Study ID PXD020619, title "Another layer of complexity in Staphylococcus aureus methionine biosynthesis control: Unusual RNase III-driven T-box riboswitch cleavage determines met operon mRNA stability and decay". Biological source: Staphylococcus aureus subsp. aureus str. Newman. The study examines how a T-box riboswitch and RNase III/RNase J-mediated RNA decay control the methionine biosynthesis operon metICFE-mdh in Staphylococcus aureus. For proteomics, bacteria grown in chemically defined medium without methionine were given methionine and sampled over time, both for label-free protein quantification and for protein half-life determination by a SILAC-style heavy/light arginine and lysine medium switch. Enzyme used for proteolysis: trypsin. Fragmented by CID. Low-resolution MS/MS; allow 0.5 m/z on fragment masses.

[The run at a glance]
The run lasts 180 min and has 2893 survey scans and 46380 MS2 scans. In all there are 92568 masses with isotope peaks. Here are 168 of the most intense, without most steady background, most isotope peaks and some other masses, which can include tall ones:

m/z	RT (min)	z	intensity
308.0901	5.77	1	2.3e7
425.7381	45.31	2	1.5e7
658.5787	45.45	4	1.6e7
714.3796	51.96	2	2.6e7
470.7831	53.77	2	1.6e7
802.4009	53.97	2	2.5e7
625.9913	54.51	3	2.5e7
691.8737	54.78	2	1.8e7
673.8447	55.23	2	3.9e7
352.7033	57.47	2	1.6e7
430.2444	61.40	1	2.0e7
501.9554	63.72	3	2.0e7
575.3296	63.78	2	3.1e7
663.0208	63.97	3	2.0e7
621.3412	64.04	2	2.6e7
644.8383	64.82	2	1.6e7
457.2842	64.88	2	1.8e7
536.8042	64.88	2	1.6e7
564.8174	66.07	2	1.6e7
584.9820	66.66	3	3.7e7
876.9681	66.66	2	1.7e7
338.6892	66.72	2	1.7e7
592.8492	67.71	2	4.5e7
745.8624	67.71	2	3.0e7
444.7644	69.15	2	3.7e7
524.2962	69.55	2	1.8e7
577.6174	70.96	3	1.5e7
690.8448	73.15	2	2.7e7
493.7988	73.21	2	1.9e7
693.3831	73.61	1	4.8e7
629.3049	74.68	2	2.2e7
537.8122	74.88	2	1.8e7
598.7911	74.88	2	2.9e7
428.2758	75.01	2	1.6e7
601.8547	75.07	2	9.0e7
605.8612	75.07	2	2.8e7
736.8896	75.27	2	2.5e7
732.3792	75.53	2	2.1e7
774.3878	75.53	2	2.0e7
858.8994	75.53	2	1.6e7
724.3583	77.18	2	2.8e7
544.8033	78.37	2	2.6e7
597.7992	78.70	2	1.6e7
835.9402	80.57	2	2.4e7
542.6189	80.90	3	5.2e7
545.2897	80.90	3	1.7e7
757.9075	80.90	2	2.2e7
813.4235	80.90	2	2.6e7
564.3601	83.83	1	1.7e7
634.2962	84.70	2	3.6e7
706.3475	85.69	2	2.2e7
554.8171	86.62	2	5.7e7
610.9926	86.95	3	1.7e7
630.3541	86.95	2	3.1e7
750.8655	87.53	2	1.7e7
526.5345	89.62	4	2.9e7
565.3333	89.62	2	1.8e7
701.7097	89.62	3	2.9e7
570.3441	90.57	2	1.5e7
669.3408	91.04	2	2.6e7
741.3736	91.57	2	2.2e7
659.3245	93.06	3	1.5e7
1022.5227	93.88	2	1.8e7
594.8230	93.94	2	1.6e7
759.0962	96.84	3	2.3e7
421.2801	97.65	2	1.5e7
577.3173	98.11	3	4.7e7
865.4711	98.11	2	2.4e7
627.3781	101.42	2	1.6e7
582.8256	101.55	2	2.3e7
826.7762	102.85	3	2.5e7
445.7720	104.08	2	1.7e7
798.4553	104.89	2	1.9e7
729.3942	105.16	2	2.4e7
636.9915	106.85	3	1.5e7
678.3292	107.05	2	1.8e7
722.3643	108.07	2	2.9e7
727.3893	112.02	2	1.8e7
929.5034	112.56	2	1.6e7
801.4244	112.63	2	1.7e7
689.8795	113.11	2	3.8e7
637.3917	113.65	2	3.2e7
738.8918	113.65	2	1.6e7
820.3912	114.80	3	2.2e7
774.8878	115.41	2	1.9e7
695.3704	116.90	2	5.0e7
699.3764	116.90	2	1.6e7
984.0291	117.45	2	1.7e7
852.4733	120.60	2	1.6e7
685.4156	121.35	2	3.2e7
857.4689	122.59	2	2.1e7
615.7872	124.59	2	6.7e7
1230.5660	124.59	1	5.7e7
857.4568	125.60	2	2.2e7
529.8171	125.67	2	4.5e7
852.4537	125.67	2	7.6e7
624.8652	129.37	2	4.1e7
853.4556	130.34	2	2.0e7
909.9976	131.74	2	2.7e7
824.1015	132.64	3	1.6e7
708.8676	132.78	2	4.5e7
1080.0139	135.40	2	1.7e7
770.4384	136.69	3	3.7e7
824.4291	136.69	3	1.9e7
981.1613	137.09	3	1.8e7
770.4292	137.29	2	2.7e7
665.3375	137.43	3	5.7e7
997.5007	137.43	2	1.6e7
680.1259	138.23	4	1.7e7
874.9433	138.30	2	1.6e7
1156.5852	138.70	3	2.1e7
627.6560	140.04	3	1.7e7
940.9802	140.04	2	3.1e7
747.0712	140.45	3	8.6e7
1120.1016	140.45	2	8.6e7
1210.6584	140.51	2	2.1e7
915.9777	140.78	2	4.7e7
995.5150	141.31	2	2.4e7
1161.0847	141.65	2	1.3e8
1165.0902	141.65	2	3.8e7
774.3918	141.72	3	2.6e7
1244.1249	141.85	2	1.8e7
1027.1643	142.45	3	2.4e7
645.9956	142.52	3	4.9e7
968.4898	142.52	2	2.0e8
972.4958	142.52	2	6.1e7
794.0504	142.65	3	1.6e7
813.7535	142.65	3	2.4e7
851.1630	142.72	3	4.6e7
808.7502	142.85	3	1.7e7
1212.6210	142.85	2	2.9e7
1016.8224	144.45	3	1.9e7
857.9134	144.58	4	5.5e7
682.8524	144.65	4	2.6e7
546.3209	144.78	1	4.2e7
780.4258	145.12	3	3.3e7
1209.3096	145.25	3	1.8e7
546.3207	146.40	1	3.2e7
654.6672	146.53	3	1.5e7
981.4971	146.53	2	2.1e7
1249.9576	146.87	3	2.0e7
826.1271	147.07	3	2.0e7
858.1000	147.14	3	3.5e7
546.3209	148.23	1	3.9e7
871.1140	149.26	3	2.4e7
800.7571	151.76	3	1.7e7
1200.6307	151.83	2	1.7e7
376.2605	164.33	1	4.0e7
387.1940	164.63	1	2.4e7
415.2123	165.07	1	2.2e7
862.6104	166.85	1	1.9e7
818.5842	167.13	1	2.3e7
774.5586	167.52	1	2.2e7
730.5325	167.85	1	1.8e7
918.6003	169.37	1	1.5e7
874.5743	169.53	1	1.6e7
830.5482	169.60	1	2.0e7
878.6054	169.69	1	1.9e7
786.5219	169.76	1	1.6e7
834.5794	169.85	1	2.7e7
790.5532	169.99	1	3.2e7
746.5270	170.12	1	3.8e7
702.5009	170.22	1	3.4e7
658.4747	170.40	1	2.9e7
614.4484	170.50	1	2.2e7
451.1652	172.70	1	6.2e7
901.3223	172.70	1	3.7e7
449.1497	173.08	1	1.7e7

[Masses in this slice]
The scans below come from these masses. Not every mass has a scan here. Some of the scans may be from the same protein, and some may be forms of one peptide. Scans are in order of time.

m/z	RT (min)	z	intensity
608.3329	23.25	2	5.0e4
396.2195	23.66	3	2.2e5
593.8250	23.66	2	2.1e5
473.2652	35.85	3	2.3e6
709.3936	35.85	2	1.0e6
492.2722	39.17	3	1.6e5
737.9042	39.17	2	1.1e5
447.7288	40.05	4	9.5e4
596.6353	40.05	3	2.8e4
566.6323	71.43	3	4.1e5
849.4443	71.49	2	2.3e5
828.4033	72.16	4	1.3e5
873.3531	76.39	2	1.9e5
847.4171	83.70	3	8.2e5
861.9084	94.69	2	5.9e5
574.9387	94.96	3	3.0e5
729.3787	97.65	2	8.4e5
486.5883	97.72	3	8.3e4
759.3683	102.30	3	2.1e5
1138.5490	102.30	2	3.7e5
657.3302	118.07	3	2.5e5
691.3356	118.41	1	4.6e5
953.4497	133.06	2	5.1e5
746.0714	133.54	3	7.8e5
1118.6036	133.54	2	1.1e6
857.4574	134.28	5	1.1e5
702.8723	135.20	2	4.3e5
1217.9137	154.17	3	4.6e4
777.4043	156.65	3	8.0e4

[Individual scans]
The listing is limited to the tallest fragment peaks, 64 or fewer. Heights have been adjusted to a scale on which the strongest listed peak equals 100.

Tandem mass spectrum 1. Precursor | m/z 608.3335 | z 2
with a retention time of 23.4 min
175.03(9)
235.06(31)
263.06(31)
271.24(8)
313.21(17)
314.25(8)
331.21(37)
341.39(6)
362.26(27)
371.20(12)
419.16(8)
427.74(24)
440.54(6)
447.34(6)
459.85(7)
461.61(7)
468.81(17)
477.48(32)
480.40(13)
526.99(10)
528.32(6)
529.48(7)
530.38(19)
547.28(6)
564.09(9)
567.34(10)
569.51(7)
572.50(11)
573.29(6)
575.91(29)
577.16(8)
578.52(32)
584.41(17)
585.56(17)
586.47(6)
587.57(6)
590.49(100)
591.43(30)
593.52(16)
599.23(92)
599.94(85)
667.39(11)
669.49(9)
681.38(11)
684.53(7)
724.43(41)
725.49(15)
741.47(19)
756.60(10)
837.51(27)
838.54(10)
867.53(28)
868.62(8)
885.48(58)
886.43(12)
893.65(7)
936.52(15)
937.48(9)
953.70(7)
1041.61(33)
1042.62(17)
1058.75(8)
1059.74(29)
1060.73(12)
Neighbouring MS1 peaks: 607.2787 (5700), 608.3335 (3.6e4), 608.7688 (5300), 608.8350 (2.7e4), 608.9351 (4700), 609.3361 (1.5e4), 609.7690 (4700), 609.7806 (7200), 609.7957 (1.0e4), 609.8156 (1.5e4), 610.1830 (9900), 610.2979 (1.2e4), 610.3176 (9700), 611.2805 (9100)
Suggested sequence: YVVIGHSERR (prob. 99%)
Protein: Triosephosphate isomerase (tpiA, A6QF83)
Assigned peaks:
m/z 175.03: y1
m/z 235.06: a2
m/z 263.06: b2
m/z 313.21: y2-H2O
m/z 331.21: y2
m/z 362.26: b3
m/z 371.20: y6++
m/z 427.74: y7++
m/z 447.34: a4
m/z 477.48: y8++
m/z 526.99: y9++
m/z 530.38: y4-NH3
m/z 547.28: y4
m/z 599.23: precursor-H2O++
m/z 667.39: y5-NH3
m/z 669.49: b6
m/z 684.53: y5
m/z 724.43: y6-NH3
m/z 725.49: y6-NH3 M+1
m/z 741.47: y6
m/z 837.51: y7-NH3
m/z 838.54: y7-NH3 M+1
m/z 867.53: b8-H2O
m/z 868.62: b8-H2O M+1
m/z 885.48: b8
m/z 886.43: b8 M+1
m/z 936.52: y8-NH3
m/z 937.48: y8-NH3 M+1
m/z 953.70: y8
m/z 1041.61: b9
m/z 1042.62: b9 M+1

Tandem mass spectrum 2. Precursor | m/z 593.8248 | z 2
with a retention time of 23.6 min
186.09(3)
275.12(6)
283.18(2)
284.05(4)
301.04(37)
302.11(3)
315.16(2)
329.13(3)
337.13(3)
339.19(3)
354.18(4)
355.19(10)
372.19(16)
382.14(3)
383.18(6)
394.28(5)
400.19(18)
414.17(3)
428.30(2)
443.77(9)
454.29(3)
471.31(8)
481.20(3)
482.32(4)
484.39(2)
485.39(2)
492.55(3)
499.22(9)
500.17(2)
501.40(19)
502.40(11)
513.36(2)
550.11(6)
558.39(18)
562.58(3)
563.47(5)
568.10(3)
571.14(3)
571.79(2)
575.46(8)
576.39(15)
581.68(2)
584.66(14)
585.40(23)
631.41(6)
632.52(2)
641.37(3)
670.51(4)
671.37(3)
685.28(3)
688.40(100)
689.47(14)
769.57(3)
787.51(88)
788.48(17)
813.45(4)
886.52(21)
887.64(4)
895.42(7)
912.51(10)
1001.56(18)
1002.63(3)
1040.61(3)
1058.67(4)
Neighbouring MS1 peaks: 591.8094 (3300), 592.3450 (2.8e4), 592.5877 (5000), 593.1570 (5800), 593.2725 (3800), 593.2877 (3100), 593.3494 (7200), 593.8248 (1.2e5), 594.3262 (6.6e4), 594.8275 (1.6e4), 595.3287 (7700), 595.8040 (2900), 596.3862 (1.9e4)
Suggested sequence: ANDVVGEQVKK (prob. 99%)
Protein: Triosephosphate isomerase (tpiA, A6QF83)
Assigned peaks:
m/z 186.09: b2
m/z 275.12: y2
m/z 283.18: b3-H2O
m/z 284.05: b3-NH3
m/z 301.04: b3
m/z 372.19: a4
m/z 382.14: b4-H2O
m/z 383.18: b4-NH3
m/z 394.28: y7++
m/z 400.19: b4
m/z 443.77: y8++
m/z 471.31: a5
m/z 481.20: b5-H2O
m/z 482.32: b5-NH3
m/z 484.39: y4-H2O
m/z 499.22: b5
m/z 500.17: b5 M+1
m/z 501.40: y9++
m/z 558.39: y10++
m/z 584.66: precursor-H2O++
m/z 631.41: y5
m/z 632.52: y5 M+1
m/z 685.28: b7
m/z 688.40: y6
m/z 689.47: y6 M+1
m/z 787.51: y7
m/z 788.48: y7 M+1
m/z 813.45: b8
m/z 886.52: y8
m/z 887.64: y8 M+1
m/z 895.42: b9-NH3
m/z 912.51: b9
m/z 1001.56: y9
m/z 1002.63: y9 M+1
m/z 1040.61: b10

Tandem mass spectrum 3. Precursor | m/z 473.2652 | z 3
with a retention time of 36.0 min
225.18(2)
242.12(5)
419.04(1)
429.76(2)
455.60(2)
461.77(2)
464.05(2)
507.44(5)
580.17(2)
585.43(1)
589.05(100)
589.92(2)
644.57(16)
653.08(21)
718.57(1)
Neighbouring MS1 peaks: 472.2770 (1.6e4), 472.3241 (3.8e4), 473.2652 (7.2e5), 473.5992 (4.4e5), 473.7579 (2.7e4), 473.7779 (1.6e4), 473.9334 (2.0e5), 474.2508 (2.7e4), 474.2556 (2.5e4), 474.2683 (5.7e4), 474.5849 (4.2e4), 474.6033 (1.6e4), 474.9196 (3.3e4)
Suggested sequence: IQYGGSVKPNNIK (prob. 99%)
Protein: Triosephosphate isomerase (tpiA, A6QF83)
Assigned peaks:
m/z 225.18: b2-NH3
m/z 507.44: y10++
m/z 589.05: y11++
m/z 653.08: y12++

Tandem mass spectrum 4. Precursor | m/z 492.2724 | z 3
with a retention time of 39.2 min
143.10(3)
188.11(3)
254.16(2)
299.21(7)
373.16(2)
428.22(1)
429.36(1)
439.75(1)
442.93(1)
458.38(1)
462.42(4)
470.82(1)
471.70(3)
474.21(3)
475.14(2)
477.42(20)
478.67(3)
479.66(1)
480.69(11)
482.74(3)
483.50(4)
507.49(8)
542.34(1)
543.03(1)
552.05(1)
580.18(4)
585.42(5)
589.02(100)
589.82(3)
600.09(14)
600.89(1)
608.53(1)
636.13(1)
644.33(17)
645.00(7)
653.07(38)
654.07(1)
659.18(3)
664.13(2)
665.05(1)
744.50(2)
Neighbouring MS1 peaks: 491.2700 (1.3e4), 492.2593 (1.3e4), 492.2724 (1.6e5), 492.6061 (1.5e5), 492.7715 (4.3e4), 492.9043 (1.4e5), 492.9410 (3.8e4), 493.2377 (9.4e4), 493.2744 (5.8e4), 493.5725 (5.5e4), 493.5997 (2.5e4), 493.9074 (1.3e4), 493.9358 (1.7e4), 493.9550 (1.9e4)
Compared with scan 3, the neutral mass is about 57.02 Da heavier. Shared peaks include scan 3's y10++, y11++ and y12++.
Suggested sequence: [Carbamidomethyl]-IQYGGSVKPNNIK (prob. 85%)
Protein: Triosephosphate isomerase (tpiA, A6QF83)
Assigned peaks:
m/z 143.10: a1
m/z 299.21: b2
m/z 462.42: b3
m/z 507.49: y10++
m/z 585.42: y5
m/z 589.02: y11++
m/z 644.33: y12-H2O++ or y12-NH3++
m/z 653.07: y12++

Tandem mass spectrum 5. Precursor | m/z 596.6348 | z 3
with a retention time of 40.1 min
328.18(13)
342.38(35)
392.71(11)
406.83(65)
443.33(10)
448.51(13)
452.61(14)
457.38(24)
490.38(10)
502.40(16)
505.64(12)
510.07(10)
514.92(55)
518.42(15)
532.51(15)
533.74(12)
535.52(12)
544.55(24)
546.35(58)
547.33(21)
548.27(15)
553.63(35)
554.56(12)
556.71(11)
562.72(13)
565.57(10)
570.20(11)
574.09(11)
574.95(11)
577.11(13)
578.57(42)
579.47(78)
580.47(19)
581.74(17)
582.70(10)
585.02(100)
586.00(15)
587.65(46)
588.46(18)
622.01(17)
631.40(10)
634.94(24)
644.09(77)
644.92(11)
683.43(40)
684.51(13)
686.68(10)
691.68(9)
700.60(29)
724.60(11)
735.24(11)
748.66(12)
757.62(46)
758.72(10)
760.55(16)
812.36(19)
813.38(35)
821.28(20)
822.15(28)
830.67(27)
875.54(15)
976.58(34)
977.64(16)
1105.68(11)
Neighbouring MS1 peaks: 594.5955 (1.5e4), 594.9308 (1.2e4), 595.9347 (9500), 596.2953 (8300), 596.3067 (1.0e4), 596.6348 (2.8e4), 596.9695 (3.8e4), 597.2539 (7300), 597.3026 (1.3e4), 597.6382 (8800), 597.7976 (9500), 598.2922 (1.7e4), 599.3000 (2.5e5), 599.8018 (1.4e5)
Suggested sequence: RELFHETDEEINKK (prob. 99%)
Protein: Triosephosphate isomerase (tpiA, A6QF83)
Assigned peaks:
m/z 342.38: b5++
m/z 406.83: b6++
m/z 457.38: b7++
m/z 502.40: y4
m/z 514.92: b8++
m/z 546.35: b4
m/z 547.33: b4 M+1
m/z 553.63: y9++
m/z 579.47: b9++
m/z 622.01: y10++
m/z 631.40: y5
m/z 644.09: b10++
m/z 683.43: b5
m/z 684.51: b5 M+1
m/z 700.60: b11++
m/z 757.62: b12++
m/z 760.55: y6
m/z 812.36: b6
m/z 875.54: y7
m/z 976.58: y8
m/z 977.64: y8 M+1
m/z 1105.68: y9

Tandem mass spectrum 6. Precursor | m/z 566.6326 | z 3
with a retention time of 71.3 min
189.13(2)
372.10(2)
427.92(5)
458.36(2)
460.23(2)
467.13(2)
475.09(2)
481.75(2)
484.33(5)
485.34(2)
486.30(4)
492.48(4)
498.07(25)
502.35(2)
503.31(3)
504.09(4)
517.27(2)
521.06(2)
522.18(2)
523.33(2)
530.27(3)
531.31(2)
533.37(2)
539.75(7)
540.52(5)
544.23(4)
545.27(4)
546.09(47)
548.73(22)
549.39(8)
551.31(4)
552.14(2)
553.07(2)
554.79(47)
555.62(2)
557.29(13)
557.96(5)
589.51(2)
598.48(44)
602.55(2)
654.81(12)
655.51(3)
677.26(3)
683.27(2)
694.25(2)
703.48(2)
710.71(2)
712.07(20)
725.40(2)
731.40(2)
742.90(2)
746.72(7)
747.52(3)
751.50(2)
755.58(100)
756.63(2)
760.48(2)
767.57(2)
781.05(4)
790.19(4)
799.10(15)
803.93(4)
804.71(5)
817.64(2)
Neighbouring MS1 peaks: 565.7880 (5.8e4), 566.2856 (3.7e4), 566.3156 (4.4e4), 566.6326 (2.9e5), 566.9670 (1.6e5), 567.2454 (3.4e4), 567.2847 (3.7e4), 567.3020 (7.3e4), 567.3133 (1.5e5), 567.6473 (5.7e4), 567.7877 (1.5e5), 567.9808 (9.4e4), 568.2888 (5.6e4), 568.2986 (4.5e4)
Suggested sequence: TSSNLVEISENHLVR (prob. 99%)
Protein: Gluconeogenesis factor (NWMN_0734, A0A0H3KBJ9)
Assigned peaks:
m/z 189.13: b2
m/z 427.92: y7++
m/z 484.33: y8++
m/z 486.30: b5-NH3
m/z 498.07: y13-H2O+++
m/z 503.31: b5
m/z 548.73: y9++
m/z 598.48: y10++
m/z 654.81: y11++
m/z 712.07: y12++
m/z 731.40: b7
m/z 755.58: y13++
m/z 799.10: y14++

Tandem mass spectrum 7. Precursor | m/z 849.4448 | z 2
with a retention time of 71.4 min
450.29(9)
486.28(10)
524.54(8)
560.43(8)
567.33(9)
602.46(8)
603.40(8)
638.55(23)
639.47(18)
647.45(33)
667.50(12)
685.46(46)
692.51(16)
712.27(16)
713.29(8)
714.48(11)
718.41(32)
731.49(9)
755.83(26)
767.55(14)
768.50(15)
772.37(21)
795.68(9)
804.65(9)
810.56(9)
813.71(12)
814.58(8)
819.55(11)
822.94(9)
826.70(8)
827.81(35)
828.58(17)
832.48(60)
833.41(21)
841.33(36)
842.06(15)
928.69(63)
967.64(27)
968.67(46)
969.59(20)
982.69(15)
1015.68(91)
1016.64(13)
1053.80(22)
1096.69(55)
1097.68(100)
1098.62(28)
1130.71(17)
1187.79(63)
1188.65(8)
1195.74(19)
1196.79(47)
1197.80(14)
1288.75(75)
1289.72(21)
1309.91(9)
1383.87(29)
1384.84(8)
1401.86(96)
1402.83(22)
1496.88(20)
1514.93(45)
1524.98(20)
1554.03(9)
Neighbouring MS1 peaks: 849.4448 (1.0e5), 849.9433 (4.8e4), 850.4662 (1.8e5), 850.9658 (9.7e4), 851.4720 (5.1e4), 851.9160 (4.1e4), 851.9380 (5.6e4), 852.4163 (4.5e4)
The same neutral mass as scan 6, in a different charge state and at about the same time. Shared peaks include that scan's b7, y12++ and y13++.
Suggested sequence: TSSNLVEISENHLVR (prob. 99%)
Protein: Gluconeogenesis factor (NWMN_0734, A0A0H3KBJ9)
Assigned peaks:
m/z 486.28: b5-NH3
m/z 524.54: y4
m/z 602.46: b6
m/z 638.55: y5
m/z 712.27: y12++
m/z 714.48: b7-NH3
m/z 731.49: b7
m/z 755.83: y13++
m/z 767.55: y6
m/z 841.33: precursor-NH3++
m/z 967.64: y8
m/z 1096.69: y9
m/z 1195.74: y10

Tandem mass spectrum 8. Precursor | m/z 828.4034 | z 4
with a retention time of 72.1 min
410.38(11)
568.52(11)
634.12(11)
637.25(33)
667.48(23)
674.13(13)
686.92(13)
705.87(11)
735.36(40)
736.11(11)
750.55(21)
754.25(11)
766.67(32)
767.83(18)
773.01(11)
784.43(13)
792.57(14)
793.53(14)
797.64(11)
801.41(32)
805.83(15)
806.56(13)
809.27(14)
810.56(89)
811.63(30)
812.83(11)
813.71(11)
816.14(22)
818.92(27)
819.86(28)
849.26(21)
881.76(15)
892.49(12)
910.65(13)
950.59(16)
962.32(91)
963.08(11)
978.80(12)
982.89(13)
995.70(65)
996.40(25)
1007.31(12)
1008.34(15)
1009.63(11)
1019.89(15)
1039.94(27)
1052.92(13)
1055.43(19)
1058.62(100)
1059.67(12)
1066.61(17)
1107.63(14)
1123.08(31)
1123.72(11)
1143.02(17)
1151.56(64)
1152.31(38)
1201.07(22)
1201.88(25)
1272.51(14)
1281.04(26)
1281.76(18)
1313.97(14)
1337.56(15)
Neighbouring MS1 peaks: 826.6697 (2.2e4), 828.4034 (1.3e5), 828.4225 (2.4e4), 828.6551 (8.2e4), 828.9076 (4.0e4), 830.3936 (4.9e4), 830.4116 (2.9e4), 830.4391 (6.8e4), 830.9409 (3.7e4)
Suggested sequence: HGMTPIIC[Carbamidomethyl]VGETDEER[Label:13C(6)15N(4)]ESGK[Label:13C(6)15N(2)]ANDVVGEQVK[Label:13C(6)15N(2)] (prob. 99%)
Protein: Triosephosphate isomerase (tpiA, A6QF83)
Assigned peaks:
m/z 568.52: y5
m/z 667.48: y6
m/z 674.13: y13++
m/z 750.55: b7
m/z 766.67: y7
m/z 767.83: y7 M+1
m/z 801.41: y22+++
m/z 892.49: y24+++ or b8-H2O
m/z 910.65: b8
m/z 950.59: y17++
m/z 962.32: y26+++
m/z 995.70: y9
m/z 1008.34: y18++
m/z 1009.63: b9
m/z 1039.94: y28+++
m/z 1055.43: b19++
m/z 1058.62: y19++
m/z 1066.61: b10 or y10
m/z 1123.08: y20++ or b20++
m/z 1151.56: y21++

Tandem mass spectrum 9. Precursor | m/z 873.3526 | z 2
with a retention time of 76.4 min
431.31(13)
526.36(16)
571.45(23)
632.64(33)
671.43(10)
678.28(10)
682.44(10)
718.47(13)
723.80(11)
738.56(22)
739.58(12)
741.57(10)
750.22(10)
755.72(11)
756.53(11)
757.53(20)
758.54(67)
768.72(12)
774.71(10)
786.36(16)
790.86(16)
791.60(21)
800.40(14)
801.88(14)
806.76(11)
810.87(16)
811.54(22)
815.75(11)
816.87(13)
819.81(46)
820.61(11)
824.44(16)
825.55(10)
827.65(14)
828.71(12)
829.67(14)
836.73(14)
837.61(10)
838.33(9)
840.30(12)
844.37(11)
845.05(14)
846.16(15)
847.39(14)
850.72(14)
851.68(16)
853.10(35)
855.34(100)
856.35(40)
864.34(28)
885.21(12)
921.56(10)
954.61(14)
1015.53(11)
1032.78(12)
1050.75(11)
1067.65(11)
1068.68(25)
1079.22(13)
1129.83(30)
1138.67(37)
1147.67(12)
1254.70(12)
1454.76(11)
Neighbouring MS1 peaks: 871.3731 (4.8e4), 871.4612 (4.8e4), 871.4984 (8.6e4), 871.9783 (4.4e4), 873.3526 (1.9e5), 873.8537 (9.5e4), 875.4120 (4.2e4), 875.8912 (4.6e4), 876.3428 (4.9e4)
Suggested sequence: SSTSEDANEM[Oxidation]C[Carbamidomethyl]SFVR[Label:13C(6)15N(4)] (prob. 75%)
Protein: a variant or close relative of Triosephosphate isomerase (tpiA, A6QF83), if the peptide is right
Assigned peaks:
m/z 431.31: y3
m/z 678.28: b7 or y5
m/z 921.56: b9
m/z 954.61: y7
m/z 1068.68: y8 or b10
m/z 1254.70: y10

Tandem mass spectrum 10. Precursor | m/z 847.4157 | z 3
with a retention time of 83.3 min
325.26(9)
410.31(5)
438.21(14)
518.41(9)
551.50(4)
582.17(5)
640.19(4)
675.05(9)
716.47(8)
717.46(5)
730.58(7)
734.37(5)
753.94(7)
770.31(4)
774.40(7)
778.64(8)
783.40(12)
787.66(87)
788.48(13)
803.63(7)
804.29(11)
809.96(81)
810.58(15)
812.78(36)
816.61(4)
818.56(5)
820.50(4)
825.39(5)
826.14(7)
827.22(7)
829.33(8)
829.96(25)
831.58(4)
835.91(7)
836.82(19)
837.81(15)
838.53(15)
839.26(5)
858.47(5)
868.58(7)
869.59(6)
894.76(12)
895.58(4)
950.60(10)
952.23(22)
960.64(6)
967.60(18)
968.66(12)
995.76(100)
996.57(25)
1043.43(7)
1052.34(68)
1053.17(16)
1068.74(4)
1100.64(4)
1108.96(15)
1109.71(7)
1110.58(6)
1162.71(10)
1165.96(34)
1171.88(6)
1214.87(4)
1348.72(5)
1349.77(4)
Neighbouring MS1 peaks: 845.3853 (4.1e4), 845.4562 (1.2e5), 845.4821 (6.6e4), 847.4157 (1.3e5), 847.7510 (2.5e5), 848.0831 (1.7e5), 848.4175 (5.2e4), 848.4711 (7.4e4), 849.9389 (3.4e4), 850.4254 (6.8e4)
Suggested sequence: IPNLISDDVPQGESDEDNVEVKK (prob. 99%)
Protein: Serine--tRNA ligase (serS, A6QD48)
Assigned peaks:
m/z 325.26: b3
m/z 438.21: b4
m/z 551.50: b5
m/z 675.05: y12++
m/z 716.47: y6
m/z 787.66: y14++
m/z 809.96: y22+++
m/z 831.58: y7
m/z 836.82: y15++
m/z 868.58: b8
m/z 894.76: y16++
m/z 950.60: b9-NH3
m/z 952.23: y17++
m/z 960.64: y8
m/z 967.60: b9
m/z 968.66: b9 M+1
m/z 995.76: y18++
m/z 1052.34: y19++
m/z 1108.96: y20++
m/z 1162.71: y10
m/z 1165.96: y21++
m/z 1348.72: y12
m/z 1349.77: y12 M+1

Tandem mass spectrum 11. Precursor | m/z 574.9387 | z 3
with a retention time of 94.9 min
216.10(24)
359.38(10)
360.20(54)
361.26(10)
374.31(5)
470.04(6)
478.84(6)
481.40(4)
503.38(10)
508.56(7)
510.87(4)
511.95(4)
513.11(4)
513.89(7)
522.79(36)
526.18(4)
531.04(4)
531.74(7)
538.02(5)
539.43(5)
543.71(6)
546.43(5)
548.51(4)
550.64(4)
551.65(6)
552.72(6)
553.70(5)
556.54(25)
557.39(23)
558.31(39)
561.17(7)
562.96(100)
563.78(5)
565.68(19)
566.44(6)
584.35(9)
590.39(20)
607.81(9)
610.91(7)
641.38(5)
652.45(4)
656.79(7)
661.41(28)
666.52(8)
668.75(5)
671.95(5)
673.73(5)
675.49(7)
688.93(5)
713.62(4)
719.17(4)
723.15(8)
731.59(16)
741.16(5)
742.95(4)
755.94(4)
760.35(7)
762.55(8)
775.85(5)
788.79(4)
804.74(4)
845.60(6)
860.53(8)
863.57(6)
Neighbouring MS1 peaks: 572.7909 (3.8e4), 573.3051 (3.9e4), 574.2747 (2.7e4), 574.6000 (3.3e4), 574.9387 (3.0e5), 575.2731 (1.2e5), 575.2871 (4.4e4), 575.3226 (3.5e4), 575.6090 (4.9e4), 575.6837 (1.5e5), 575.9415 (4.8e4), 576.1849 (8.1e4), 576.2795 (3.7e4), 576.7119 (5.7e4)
Suggested sequence: HMTDVFETTASELGGK (prob. 99%)
Protein: Peptidase M20/M25/M40 family protein (NWMN_1418, A0A0H3K8A2)
Assigned peaks:
m/z 374.31: y4
m/z 481.40: b8++
m/z 503.38: y5
m/z 522.79: b9-H2O++
m/z 558.31: b10-H2O++
m/z 584.35: b5
m/z 590.39: y6
m/z 661.41: y7
m/z 666.52: b12-H2O++
m/z 723.15: b13-H2O++
m/z 762.55: y8
m/z 860.53: b7
m/z 863.57: y9

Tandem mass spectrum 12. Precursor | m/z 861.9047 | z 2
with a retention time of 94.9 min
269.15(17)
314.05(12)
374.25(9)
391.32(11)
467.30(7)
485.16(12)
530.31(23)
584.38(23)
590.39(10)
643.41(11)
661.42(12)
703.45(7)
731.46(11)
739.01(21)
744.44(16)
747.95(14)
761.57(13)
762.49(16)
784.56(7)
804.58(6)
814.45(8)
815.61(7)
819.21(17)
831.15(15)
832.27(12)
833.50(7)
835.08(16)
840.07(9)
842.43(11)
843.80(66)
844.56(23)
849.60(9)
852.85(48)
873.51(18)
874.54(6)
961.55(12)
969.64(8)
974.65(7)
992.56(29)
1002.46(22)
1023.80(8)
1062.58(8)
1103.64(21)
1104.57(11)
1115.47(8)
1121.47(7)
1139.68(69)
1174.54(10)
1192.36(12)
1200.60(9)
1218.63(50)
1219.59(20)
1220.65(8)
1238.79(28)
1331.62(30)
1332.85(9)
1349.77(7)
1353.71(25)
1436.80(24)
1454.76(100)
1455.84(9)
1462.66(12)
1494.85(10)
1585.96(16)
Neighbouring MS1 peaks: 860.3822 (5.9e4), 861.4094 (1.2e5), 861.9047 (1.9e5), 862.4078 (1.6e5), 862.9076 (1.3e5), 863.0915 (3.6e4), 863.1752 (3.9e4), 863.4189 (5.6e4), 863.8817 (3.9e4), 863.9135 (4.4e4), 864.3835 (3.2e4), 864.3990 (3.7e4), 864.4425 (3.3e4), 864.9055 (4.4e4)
The same neutral mass as scan 11, at another charge and at about the same time. The peaks in common include that scan's b5, y4, y6, y7 and y8.
Suggested sequence: HMTDVFETTASELGGK (prob. 95%)
Protein: Peptidase M20/M25/M40 family protein (NWMN_1418, A0A0H3K8A2)
Assigned peaks:
m/z 269.15: b2
m/z 374.25: y4
m/z 467.30: b4-H2O
m/z 485.16: b4
m/z 584.38: b5
m/z 590.39: y6
m/z 643.41: y7-H2O
m/z 661.42: y7
m/z 703.45: a6
m/z 731.46: b6
m/z 744.44: y8-H2O
m/z 762.49: y8
m/z 784.56: y15-H2O++
m/z 842.43: b7-H2O
m/z 852.85: precursor-H2O++
m/z 961.55: b8
m/z 974.65: y10-H2O
m/z 992.56: y10
m/z 1062.58: b9
m/z 1115.47: b10-H2O
m/z 1139.68: y11
m/z 1238.79: y12
m/z 1331.62: b12-H2O
m/z 1349.77: b12
m/z 1353.71: y13
m/z 1436.80: y14-H2O
m/z 1454.76: y14
m/z 1455.84: y14 M+1
m/z 1462.66: b13
m/z 1585.96: y15

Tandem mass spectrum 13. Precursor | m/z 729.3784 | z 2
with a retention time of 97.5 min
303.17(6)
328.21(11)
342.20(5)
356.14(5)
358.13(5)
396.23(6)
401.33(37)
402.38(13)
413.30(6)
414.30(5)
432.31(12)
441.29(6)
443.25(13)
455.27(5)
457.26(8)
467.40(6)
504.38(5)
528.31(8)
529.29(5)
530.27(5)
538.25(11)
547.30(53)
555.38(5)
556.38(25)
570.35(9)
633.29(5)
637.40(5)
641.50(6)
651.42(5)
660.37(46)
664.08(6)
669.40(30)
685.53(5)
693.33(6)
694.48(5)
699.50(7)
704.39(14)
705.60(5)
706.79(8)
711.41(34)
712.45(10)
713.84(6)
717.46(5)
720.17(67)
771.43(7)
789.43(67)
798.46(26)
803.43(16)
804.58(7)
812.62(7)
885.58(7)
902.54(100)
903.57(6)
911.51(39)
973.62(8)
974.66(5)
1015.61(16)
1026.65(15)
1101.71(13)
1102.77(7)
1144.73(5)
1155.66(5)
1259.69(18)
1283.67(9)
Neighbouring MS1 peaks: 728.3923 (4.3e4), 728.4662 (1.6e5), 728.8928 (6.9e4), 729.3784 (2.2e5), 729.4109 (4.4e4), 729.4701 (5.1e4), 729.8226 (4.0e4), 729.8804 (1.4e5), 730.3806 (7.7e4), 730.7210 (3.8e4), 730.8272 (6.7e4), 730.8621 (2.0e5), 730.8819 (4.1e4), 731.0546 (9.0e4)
Suggested sequence: VVDEILELDEQR (prob. 99%)
Protein: Serine--tRNA ligase (serS, A6QD48)
Assigned peaks:
m/z 303.17: y2
m/z 432.31: y3
m/z 443.25: b4
m/z 528.31: a5
m/z 530.27: y4-NH3
m/z 538.25: b5-H2O
m/z 547.30: y4
m/z 556.38: b5
m/z 641.50: a6
m/z 651.42: b6-H2O
m/z 660.37: y5
m/z 669.40: b6
m/z 720.17: precursor-H2O++
m/z 771.43: y6-H2O
m/z 789.43: y6
m/z 798.46: b7
m/z 902.54: y7
m/z 903.57: y7 M+1
m/z 911.51: b8
m/z 1015.61: y8
m/z 1026.65: b9
m/z 1144.73: y9
m/z 1155.66: b10
m/z 1259.69: y10
m/z 1283.67: b11

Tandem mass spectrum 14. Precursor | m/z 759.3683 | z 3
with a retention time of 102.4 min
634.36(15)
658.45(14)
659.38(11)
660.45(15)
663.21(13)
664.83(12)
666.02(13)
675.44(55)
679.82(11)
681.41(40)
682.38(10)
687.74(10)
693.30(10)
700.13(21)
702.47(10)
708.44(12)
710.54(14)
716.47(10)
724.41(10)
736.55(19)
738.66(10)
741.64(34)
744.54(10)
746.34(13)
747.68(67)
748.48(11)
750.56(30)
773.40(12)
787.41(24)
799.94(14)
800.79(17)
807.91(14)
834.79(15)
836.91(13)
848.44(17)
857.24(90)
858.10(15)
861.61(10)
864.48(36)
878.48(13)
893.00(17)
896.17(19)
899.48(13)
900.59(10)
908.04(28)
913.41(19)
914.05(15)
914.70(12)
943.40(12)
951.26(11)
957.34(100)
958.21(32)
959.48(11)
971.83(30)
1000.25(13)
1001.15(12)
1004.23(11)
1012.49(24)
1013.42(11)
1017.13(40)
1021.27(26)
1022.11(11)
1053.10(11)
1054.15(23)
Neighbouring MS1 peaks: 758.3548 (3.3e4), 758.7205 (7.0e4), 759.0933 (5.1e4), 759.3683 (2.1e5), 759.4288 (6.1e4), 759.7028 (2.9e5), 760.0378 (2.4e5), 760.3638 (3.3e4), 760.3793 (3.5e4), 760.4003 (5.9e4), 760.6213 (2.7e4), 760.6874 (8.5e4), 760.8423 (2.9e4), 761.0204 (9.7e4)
Suggested sequence: LGANNLVC[Carbamidomethyl]TMNSTIEEGEVPK (prob. 90%)
Protein: Peptidase M20/M25/M40 family protein (NWMN_1418, A0A0H3K8A2)
Assigned peaks:
m/z 787.41: y7
m/z 943.40: b9
m/z 1017.13: b19++

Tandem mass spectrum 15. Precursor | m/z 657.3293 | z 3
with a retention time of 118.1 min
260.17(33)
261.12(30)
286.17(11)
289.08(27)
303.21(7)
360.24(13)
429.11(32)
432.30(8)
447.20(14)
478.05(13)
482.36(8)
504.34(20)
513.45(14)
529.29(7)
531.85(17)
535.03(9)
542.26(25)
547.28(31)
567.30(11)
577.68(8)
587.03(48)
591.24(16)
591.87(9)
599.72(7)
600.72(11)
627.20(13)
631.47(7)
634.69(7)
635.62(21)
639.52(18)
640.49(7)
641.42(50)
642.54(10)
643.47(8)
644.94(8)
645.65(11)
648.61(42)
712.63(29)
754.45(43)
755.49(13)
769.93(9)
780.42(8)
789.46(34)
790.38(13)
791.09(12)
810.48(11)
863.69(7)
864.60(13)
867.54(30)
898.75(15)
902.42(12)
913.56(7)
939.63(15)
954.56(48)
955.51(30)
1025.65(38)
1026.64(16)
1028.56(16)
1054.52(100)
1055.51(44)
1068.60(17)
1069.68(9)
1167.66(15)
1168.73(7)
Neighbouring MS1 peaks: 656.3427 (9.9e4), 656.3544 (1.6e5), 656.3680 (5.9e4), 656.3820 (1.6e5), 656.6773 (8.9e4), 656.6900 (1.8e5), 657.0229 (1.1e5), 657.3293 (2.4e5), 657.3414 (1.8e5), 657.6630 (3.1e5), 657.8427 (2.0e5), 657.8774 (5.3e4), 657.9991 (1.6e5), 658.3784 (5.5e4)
Against scan 13, the neutral mass is about 512.22 Da heavier. The peaks in common include scan 13's y2, y3, y4, y6 and y7. Moved by the same mass: that scan's b5 to 1068.60 (b10 here).
Suggested sequence: GDDPKVVDEILELDEQR (prob. 99%)
Protein: Serine--tRNA ligase (serS, A6QD48)
Assigned peaks:
m/z 260.17: a3
m/z 286.17: y2-NH3
m/z 303.21: y2
m/z 432.30: y3
m/z 513.45: b5
m/z 529.29: y4-H2O
m/z 535.03: b10++
m/z 547.28: y4
m/z 591.24: b11++
m/z 712.63: b13++
m/z 769.93: b14++
m/z 789.46: y6
m/z 790.38: y6 M+1
m/z 898.75: b16++
m/z 902.42: y7
m/z 1068.60: b10
m/z 1069.68: b10 M+1

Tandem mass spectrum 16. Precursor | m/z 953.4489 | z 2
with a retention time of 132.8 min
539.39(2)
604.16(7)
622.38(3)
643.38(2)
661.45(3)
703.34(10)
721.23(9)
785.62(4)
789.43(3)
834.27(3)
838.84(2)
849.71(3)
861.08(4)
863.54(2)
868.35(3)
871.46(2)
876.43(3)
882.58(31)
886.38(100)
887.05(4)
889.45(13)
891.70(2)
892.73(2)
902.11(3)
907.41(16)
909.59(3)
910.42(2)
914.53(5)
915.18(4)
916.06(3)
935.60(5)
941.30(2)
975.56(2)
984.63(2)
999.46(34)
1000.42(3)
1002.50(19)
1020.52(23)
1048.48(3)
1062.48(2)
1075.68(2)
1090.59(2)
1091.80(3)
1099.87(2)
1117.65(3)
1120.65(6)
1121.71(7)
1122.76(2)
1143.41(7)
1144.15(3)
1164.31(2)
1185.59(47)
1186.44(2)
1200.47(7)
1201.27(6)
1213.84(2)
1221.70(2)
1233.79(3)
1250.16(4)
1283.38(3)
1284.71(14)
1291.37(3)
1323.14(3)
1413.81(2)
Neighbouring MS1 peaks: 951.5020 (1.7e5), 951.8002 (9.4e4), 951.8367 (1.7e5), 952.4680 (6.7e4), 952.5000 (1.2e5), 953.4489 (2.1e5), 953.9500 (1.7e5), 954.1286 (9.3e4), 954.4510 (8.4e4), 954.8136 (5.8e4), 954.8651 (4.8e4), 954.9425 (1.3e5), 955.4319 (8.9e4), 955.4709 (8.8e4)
Suggested sequence: TYDLEVWLPSYNDYK (prob. 50%); alternatively TYDIEVWLPSYNDYK (prob. 50%)
I/L variants: identical fragment masses.
Protein: Serine--tRNA ligase (serS, A6QD48)
Assigned peaks (top candidate):
m/z 539.39: y4
m/z 604.16: b5-H2O
m/z 622.38: b5
m/z 703.34: b6-H2O
m/z 721.23: b6
m/z 789.43: y6
m/z 868.35: y7-H2O
m/z 886.38: y7
m/z 889.45: b7-H2O
m/z 907.41: b7
m/z 999.46: y8
m/z 1000.42: y8 M+1
m/z 1002.50: b8-H2O
m/z 1020.52: b8
m/z 1117.65: b9
m/z 1185.59: y9
m/z 1186.44: y9 M+1
m/z 1284.71: y10

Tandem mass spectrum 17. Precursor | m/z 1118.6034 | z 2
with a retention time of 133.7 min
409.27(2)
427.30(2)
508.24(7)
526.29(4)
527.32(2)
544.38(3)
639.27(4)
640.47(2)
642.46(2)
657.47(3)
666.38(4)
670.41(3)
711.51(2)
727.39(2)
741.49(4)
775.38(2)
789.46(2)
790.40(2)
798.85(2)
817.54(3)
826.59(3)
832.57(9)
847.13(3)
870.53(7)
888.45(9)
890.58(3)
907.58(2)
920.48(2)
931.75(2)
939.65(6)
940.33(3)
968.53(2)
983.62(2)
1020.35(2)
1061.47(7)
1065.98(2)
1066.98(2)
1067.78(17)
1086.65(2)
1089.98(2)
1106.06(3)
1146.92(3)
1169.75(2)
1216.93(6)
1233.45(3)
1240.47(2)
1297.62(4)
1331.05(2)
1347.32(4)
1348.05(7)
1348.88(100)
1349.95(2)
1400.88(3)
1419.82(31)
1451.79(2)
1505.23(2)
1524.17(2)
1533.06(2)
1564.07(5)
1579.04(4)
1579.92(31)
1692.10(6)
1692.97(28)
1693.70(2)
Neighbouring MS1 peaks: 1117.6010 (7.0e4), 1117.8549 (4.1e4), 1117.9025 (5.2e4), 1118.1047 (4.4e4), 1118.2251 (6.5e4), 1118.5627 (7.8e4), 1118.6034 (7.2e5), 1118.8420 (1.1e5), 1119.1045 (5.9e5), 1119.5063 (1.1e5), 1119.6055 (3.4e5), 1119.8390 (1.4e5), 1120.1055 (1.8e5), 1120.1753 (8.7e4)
Suggested sequence: EVESVIC[Carbamidomethyl]APAIQLDALTTAVK[Label:13C(6)15N(2)] (prob. 99%)
Protein: Triosephosphate isomerase (tpiA, A6QF83)
Assigned peaks:
m/z 409.27: y4-NH3
m/z 427.30: b4-H2O
m/z 526.29: b5-H2O
m/z 544.38: b5
m/z 657.47: b6
m/z 711.51: y7
m/z 789.46: a7
m/z 817.54: b7
m/z 826.59: y8
m/z 847.13: y16++
m/z 870.53: b8-H2O
m/z 888.45: b8
m/z 939.65: y9
m/z 968.53: b9-NH3
m/z 1067.78: y10
m/z 1297.62: b12
m/z 1348.88: y13
m/z 1349.95: y13 M+1
m/z 1419.82: y14
m/z 1579.92: y15
m/z 1692.97: y16

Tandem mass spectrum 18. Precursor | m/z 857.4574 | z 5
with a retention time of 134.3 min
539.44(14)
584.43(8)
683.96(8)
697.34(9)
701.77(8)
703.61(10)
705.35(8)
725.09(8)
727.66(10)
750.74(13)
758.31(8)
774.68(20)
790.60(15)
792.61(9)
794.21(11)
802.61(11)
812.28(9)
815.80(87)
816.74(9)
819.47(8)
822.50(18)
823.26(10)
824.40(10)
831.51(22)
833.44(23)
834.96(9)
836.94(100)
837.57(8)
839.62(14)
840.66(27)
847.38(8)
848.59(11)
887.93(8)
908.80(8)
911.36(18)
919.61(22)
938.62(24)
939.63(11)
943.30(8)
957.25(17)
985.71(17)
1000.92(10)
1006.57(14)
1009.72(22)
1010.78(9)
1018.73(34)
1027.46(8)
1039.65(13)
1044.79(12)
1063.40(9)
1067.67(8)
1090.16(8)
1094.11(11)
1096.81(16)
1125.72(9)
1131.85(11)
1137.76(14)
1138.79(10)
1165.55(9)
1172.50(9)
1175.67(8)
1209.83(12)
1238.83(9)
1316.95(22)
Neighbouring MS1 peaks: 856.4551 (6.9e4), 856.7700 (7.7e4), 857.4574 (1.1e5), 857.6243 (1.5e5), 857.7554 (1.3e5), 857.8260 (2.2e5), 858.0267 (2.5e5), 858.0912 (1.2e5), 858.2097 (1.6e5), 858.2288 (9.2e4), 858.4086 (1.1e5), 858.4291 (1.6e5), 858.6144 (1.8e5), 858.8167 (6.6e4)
Suggested sequence: unknown

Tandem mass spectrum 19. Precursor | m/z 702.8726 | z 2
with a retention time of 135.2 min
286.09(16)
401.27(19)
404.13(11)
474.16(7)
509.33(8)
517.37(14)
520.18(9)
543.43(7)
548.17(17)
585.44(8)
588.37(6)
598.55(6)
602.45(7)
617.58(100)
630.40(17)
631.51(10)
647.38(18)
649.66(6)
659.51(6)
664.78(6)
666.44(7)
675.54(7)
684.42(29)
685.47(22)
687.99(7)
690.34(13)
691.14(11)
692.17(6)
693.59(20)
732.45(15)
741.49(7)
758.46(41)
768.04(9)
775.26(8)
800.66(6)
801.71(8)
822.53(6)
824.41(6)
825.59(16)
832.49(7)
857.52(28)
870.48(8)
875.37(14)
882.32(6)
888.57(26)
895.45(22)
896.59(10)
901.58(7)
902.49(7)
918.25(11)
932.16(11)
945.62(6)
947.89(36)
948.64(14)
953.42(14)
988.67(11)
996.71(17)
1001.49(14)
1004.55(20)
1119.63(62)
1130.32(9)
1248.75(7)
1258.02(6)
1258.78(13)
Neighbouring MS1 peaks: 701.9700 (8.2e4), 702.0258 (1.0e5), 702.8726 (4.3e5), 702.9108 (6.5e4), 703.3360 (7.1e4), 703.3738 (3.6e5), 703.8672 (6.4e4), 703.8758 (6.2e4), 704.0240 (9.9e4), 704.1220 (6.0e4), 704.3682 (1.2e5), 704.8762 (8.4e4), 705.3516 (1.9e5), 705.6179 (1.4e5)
Suggested sequence: [Carbamidomethyl]-VEDFVQLLEGAK (prob. 85%)
Protein: Triosephosphate isomerase (tpiA, A6QF83)
Assigned peaks:
m/z 286.09: b2
m/z 401.27: b3
m/z 404.13: y4
m/z 517.37: y5
m/z 520.18: a4
m/z 548.17: b4
m/z 630.40: y6
m/z 647.38: b5
m/z 741.49: y7-NH3
m/z 758.46: y7
m/z 775.26: b6
m/z 857.52: y8
m/z 870.48: b7-H2O
m/z 888.57: b7
m/z 1001.49: b8
m/z 1004.55: y9
m/z 1119.63: y10
m/z 1248.75: y11
m/z 1258.78: b11

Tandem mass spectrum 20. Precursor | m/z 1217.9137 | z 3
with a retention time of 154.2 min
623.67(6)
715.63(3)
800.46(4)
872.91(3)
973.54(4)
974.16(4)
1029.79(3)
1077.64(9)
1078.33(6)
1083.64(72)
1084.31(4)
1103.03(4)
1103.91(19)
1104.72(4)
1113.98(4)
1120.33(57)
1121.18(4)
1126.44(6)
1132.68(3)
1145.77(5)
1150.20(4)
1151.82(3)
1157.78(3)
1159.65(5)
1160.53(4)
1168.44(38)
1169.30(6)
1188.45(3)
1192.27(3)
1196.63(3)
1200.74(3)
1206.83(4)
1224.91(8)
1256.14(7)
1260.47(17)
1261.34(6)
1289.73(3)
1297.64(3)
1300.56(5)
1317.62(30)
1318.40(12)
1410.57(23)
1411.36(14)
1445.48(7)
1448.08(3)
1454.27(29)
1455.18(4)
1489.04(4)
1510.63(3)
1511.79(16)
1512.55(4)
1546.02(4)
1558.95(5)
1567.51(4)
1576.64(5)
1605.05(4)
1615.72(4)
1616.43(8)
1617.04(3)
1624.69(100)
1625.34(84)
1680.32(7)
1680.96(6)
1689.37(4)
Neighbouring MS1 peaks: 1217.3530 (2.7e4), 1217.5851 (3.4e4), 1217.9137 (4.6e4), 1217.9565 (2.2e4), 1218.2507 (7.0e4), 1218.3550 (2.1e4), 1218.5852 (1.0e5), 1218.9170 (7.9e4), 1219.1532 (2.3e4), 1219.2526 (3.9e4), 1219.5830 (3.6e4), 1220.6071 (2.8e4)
Suggested sequence: FEQPEDSWNALEEMTTNAEAILEELGLPYRR (prob. 90%)
Protein: Serine--tRNA ligase (serS, A6QD48)
Assigned peaks:
m/z 973.54: y17++
m/z 1077.64: y28-NH3+++ or y28-H2O+++
m/z 1083.64: y28+++
m/z 1103.91: y19++
m/z 1132.68: y9
m/z 1168.44: y20++
m/z 1224.91: y21++
m/z 1260.47: y22++ or b22++
m/z 1300.56: b11-NH3
m/z 1317.62: b11
m/z 1410.57: y24++
m/z 1558.95: y13
m/z 1624.69: y28++

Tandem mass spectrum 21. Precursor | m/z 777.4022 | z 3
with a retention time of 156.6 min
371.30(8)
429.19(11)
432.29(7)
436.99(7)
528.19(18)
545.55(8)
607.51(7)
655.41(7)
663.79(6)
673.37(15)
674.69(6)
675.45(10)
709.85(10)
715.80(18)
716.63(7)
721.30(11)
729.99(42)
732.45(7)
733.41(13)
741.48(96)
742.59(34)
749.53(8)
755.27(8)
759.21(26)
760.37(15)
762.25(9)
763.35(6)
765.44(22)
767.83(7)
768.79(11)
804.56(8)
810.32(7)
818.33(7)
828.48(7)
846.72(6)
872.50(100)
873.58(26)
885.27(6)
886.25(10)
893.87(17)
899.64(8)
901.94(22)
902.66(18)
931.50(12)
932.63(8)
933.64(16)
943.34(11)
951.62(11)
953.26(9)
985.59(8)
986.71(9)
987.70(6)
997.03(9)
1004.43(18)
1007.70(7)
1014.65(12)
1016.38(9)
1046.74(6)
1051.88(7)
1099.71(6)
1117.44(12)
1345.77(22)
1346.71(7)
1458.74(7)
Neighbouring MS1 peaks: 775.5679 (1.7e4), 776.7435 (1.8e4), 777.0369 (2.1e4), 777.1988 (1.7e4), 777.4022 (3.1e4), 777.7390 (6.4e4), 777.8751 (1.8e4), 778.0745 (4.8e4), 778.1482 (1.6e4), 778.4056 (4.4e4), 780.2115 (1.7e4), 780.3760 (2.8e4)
Suggested sequence: no confident match

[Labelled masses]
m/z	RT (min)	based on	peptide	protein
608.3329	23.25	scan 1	YVVIGHSERR	tpiA
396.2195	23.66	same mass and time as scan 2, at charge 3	ANDVVGEQVKK	tpiA
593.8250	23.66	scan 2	ANDVVGEQVKK	tpiA
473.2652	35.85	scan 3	IQYGGSVKPNNIK	tpiA
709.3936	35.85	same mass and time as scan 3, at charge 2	IQYGGSVKPNNIK	tpiA
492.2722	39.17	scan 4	[Carbamidomethyl]-IQYGGSVKPNNIK	tpiA
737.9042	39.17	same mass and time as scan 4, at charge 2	[Carbamidomethyl]-IQYGGSVKPNNIK	tpiA
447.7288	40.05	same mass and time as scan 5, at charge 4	RELFHETDEEINKK	tpiA
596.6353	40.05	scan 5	RELFHETDEEINKK	tpiA
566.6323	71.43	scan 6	TSSNLVEISENHLVR	Gluconeogenesis factor (A0A0H3KBJ9)
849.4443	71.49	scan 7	TSSNLVEISENHLVR	Gluconeogenesis factor (A0A0H3KBJ9)
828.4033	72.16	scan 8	HGMTPIIC[Carbamidomethyl]VGETDEER[Label:13C(6)15N(4)]ESGK[Label:13C(6)15N(2)]ANDVVGEQVK[Label:13C(6)15N(2)]	tpiA
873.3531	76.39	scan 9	SSTSEDANEM[Oxidation]C[Carbamidomethyl]SFVR[Label:13C(6)15N(4)] (uncertain)	a variant or close relative of tpiA, if the peptide is right
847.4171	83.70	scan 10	IPNLISDDVPQGESDEDNVEVKK	serS
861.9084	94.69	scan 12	HMTDVFETTASELGGK	Peptidase M20/M25/M40 family protein (A0A0H3K8A2)
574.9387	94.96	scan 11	HMTDVFETTASELGGK	Peptidase M20/M25/M40 family protein (A0A0H3K8A2)
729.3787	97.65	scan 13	VVDEILELDEQR	serS
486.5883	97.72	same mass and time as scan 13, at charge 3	VVDEILELDEQR	serS
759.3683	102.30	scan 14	LGANNLVC[Carbamidomethyl]TMNSTIEEGEVPK	Peptidase M20/M25/M40 family protein (A0A0H3K8A2)
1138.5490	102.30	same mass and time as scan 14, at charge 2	LGANNLVC[Carbamidomethyl]TMNSTIEEGEVPK	Peptidase M20/M25/M40 family protein (A0A0H3K8A2)
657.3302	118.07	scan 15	GDDPKVVDEILELDEQR	serS
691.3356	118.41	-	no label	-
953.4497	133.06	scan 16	TYDLEVWLPSYNDYK (I or L uncertain)	serS
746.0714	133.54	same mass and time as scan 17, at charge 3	EVESVIC[Carbamidomethyl]APAIQLDALTTAVK[Label:13C(6)15N(2)]	tpiA
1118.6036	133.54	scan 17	EVESVIC[Carbamidomethyl]APAIQLDALTTAVK[Label:13C(6)15N(2)]	tpiA
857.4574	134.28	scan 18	no label	-
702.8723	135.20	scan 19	[Carbamidomethyl]-VEDFVQLLEGAK	tpiA
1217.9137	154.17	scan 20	FEQPEDSWNALEEMTTNAEAILEELGLPYRR	serS
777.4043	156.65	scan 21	no label	-

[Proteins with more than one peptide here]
- Scans 1, 2, 3, 4, 5, 8, 17 and 19: 7 peptides of Triosephosphate isomerase (tpiA, A6QF83). These scans cover residues 34-54, 92-114, 121-151, 210-222 and 242-253 of its 253 residues. Scan 9 may belong here too.
- Scans 10, 13, 15, 16 and 20: 5 peptides of Serine--tRNA ligase (serS, A6QD48). These scans cover residues 22-38, 104-126, 289-319 and 334-348 of its 428 residues.
- Scans 11, 12 and 14: 2 peptides of Peptidase M20/M25/M40 family protein (NWMN_1418, A0A0H3K8A2). These scans cover residues 53-73 and 265-280 of its 377 residues.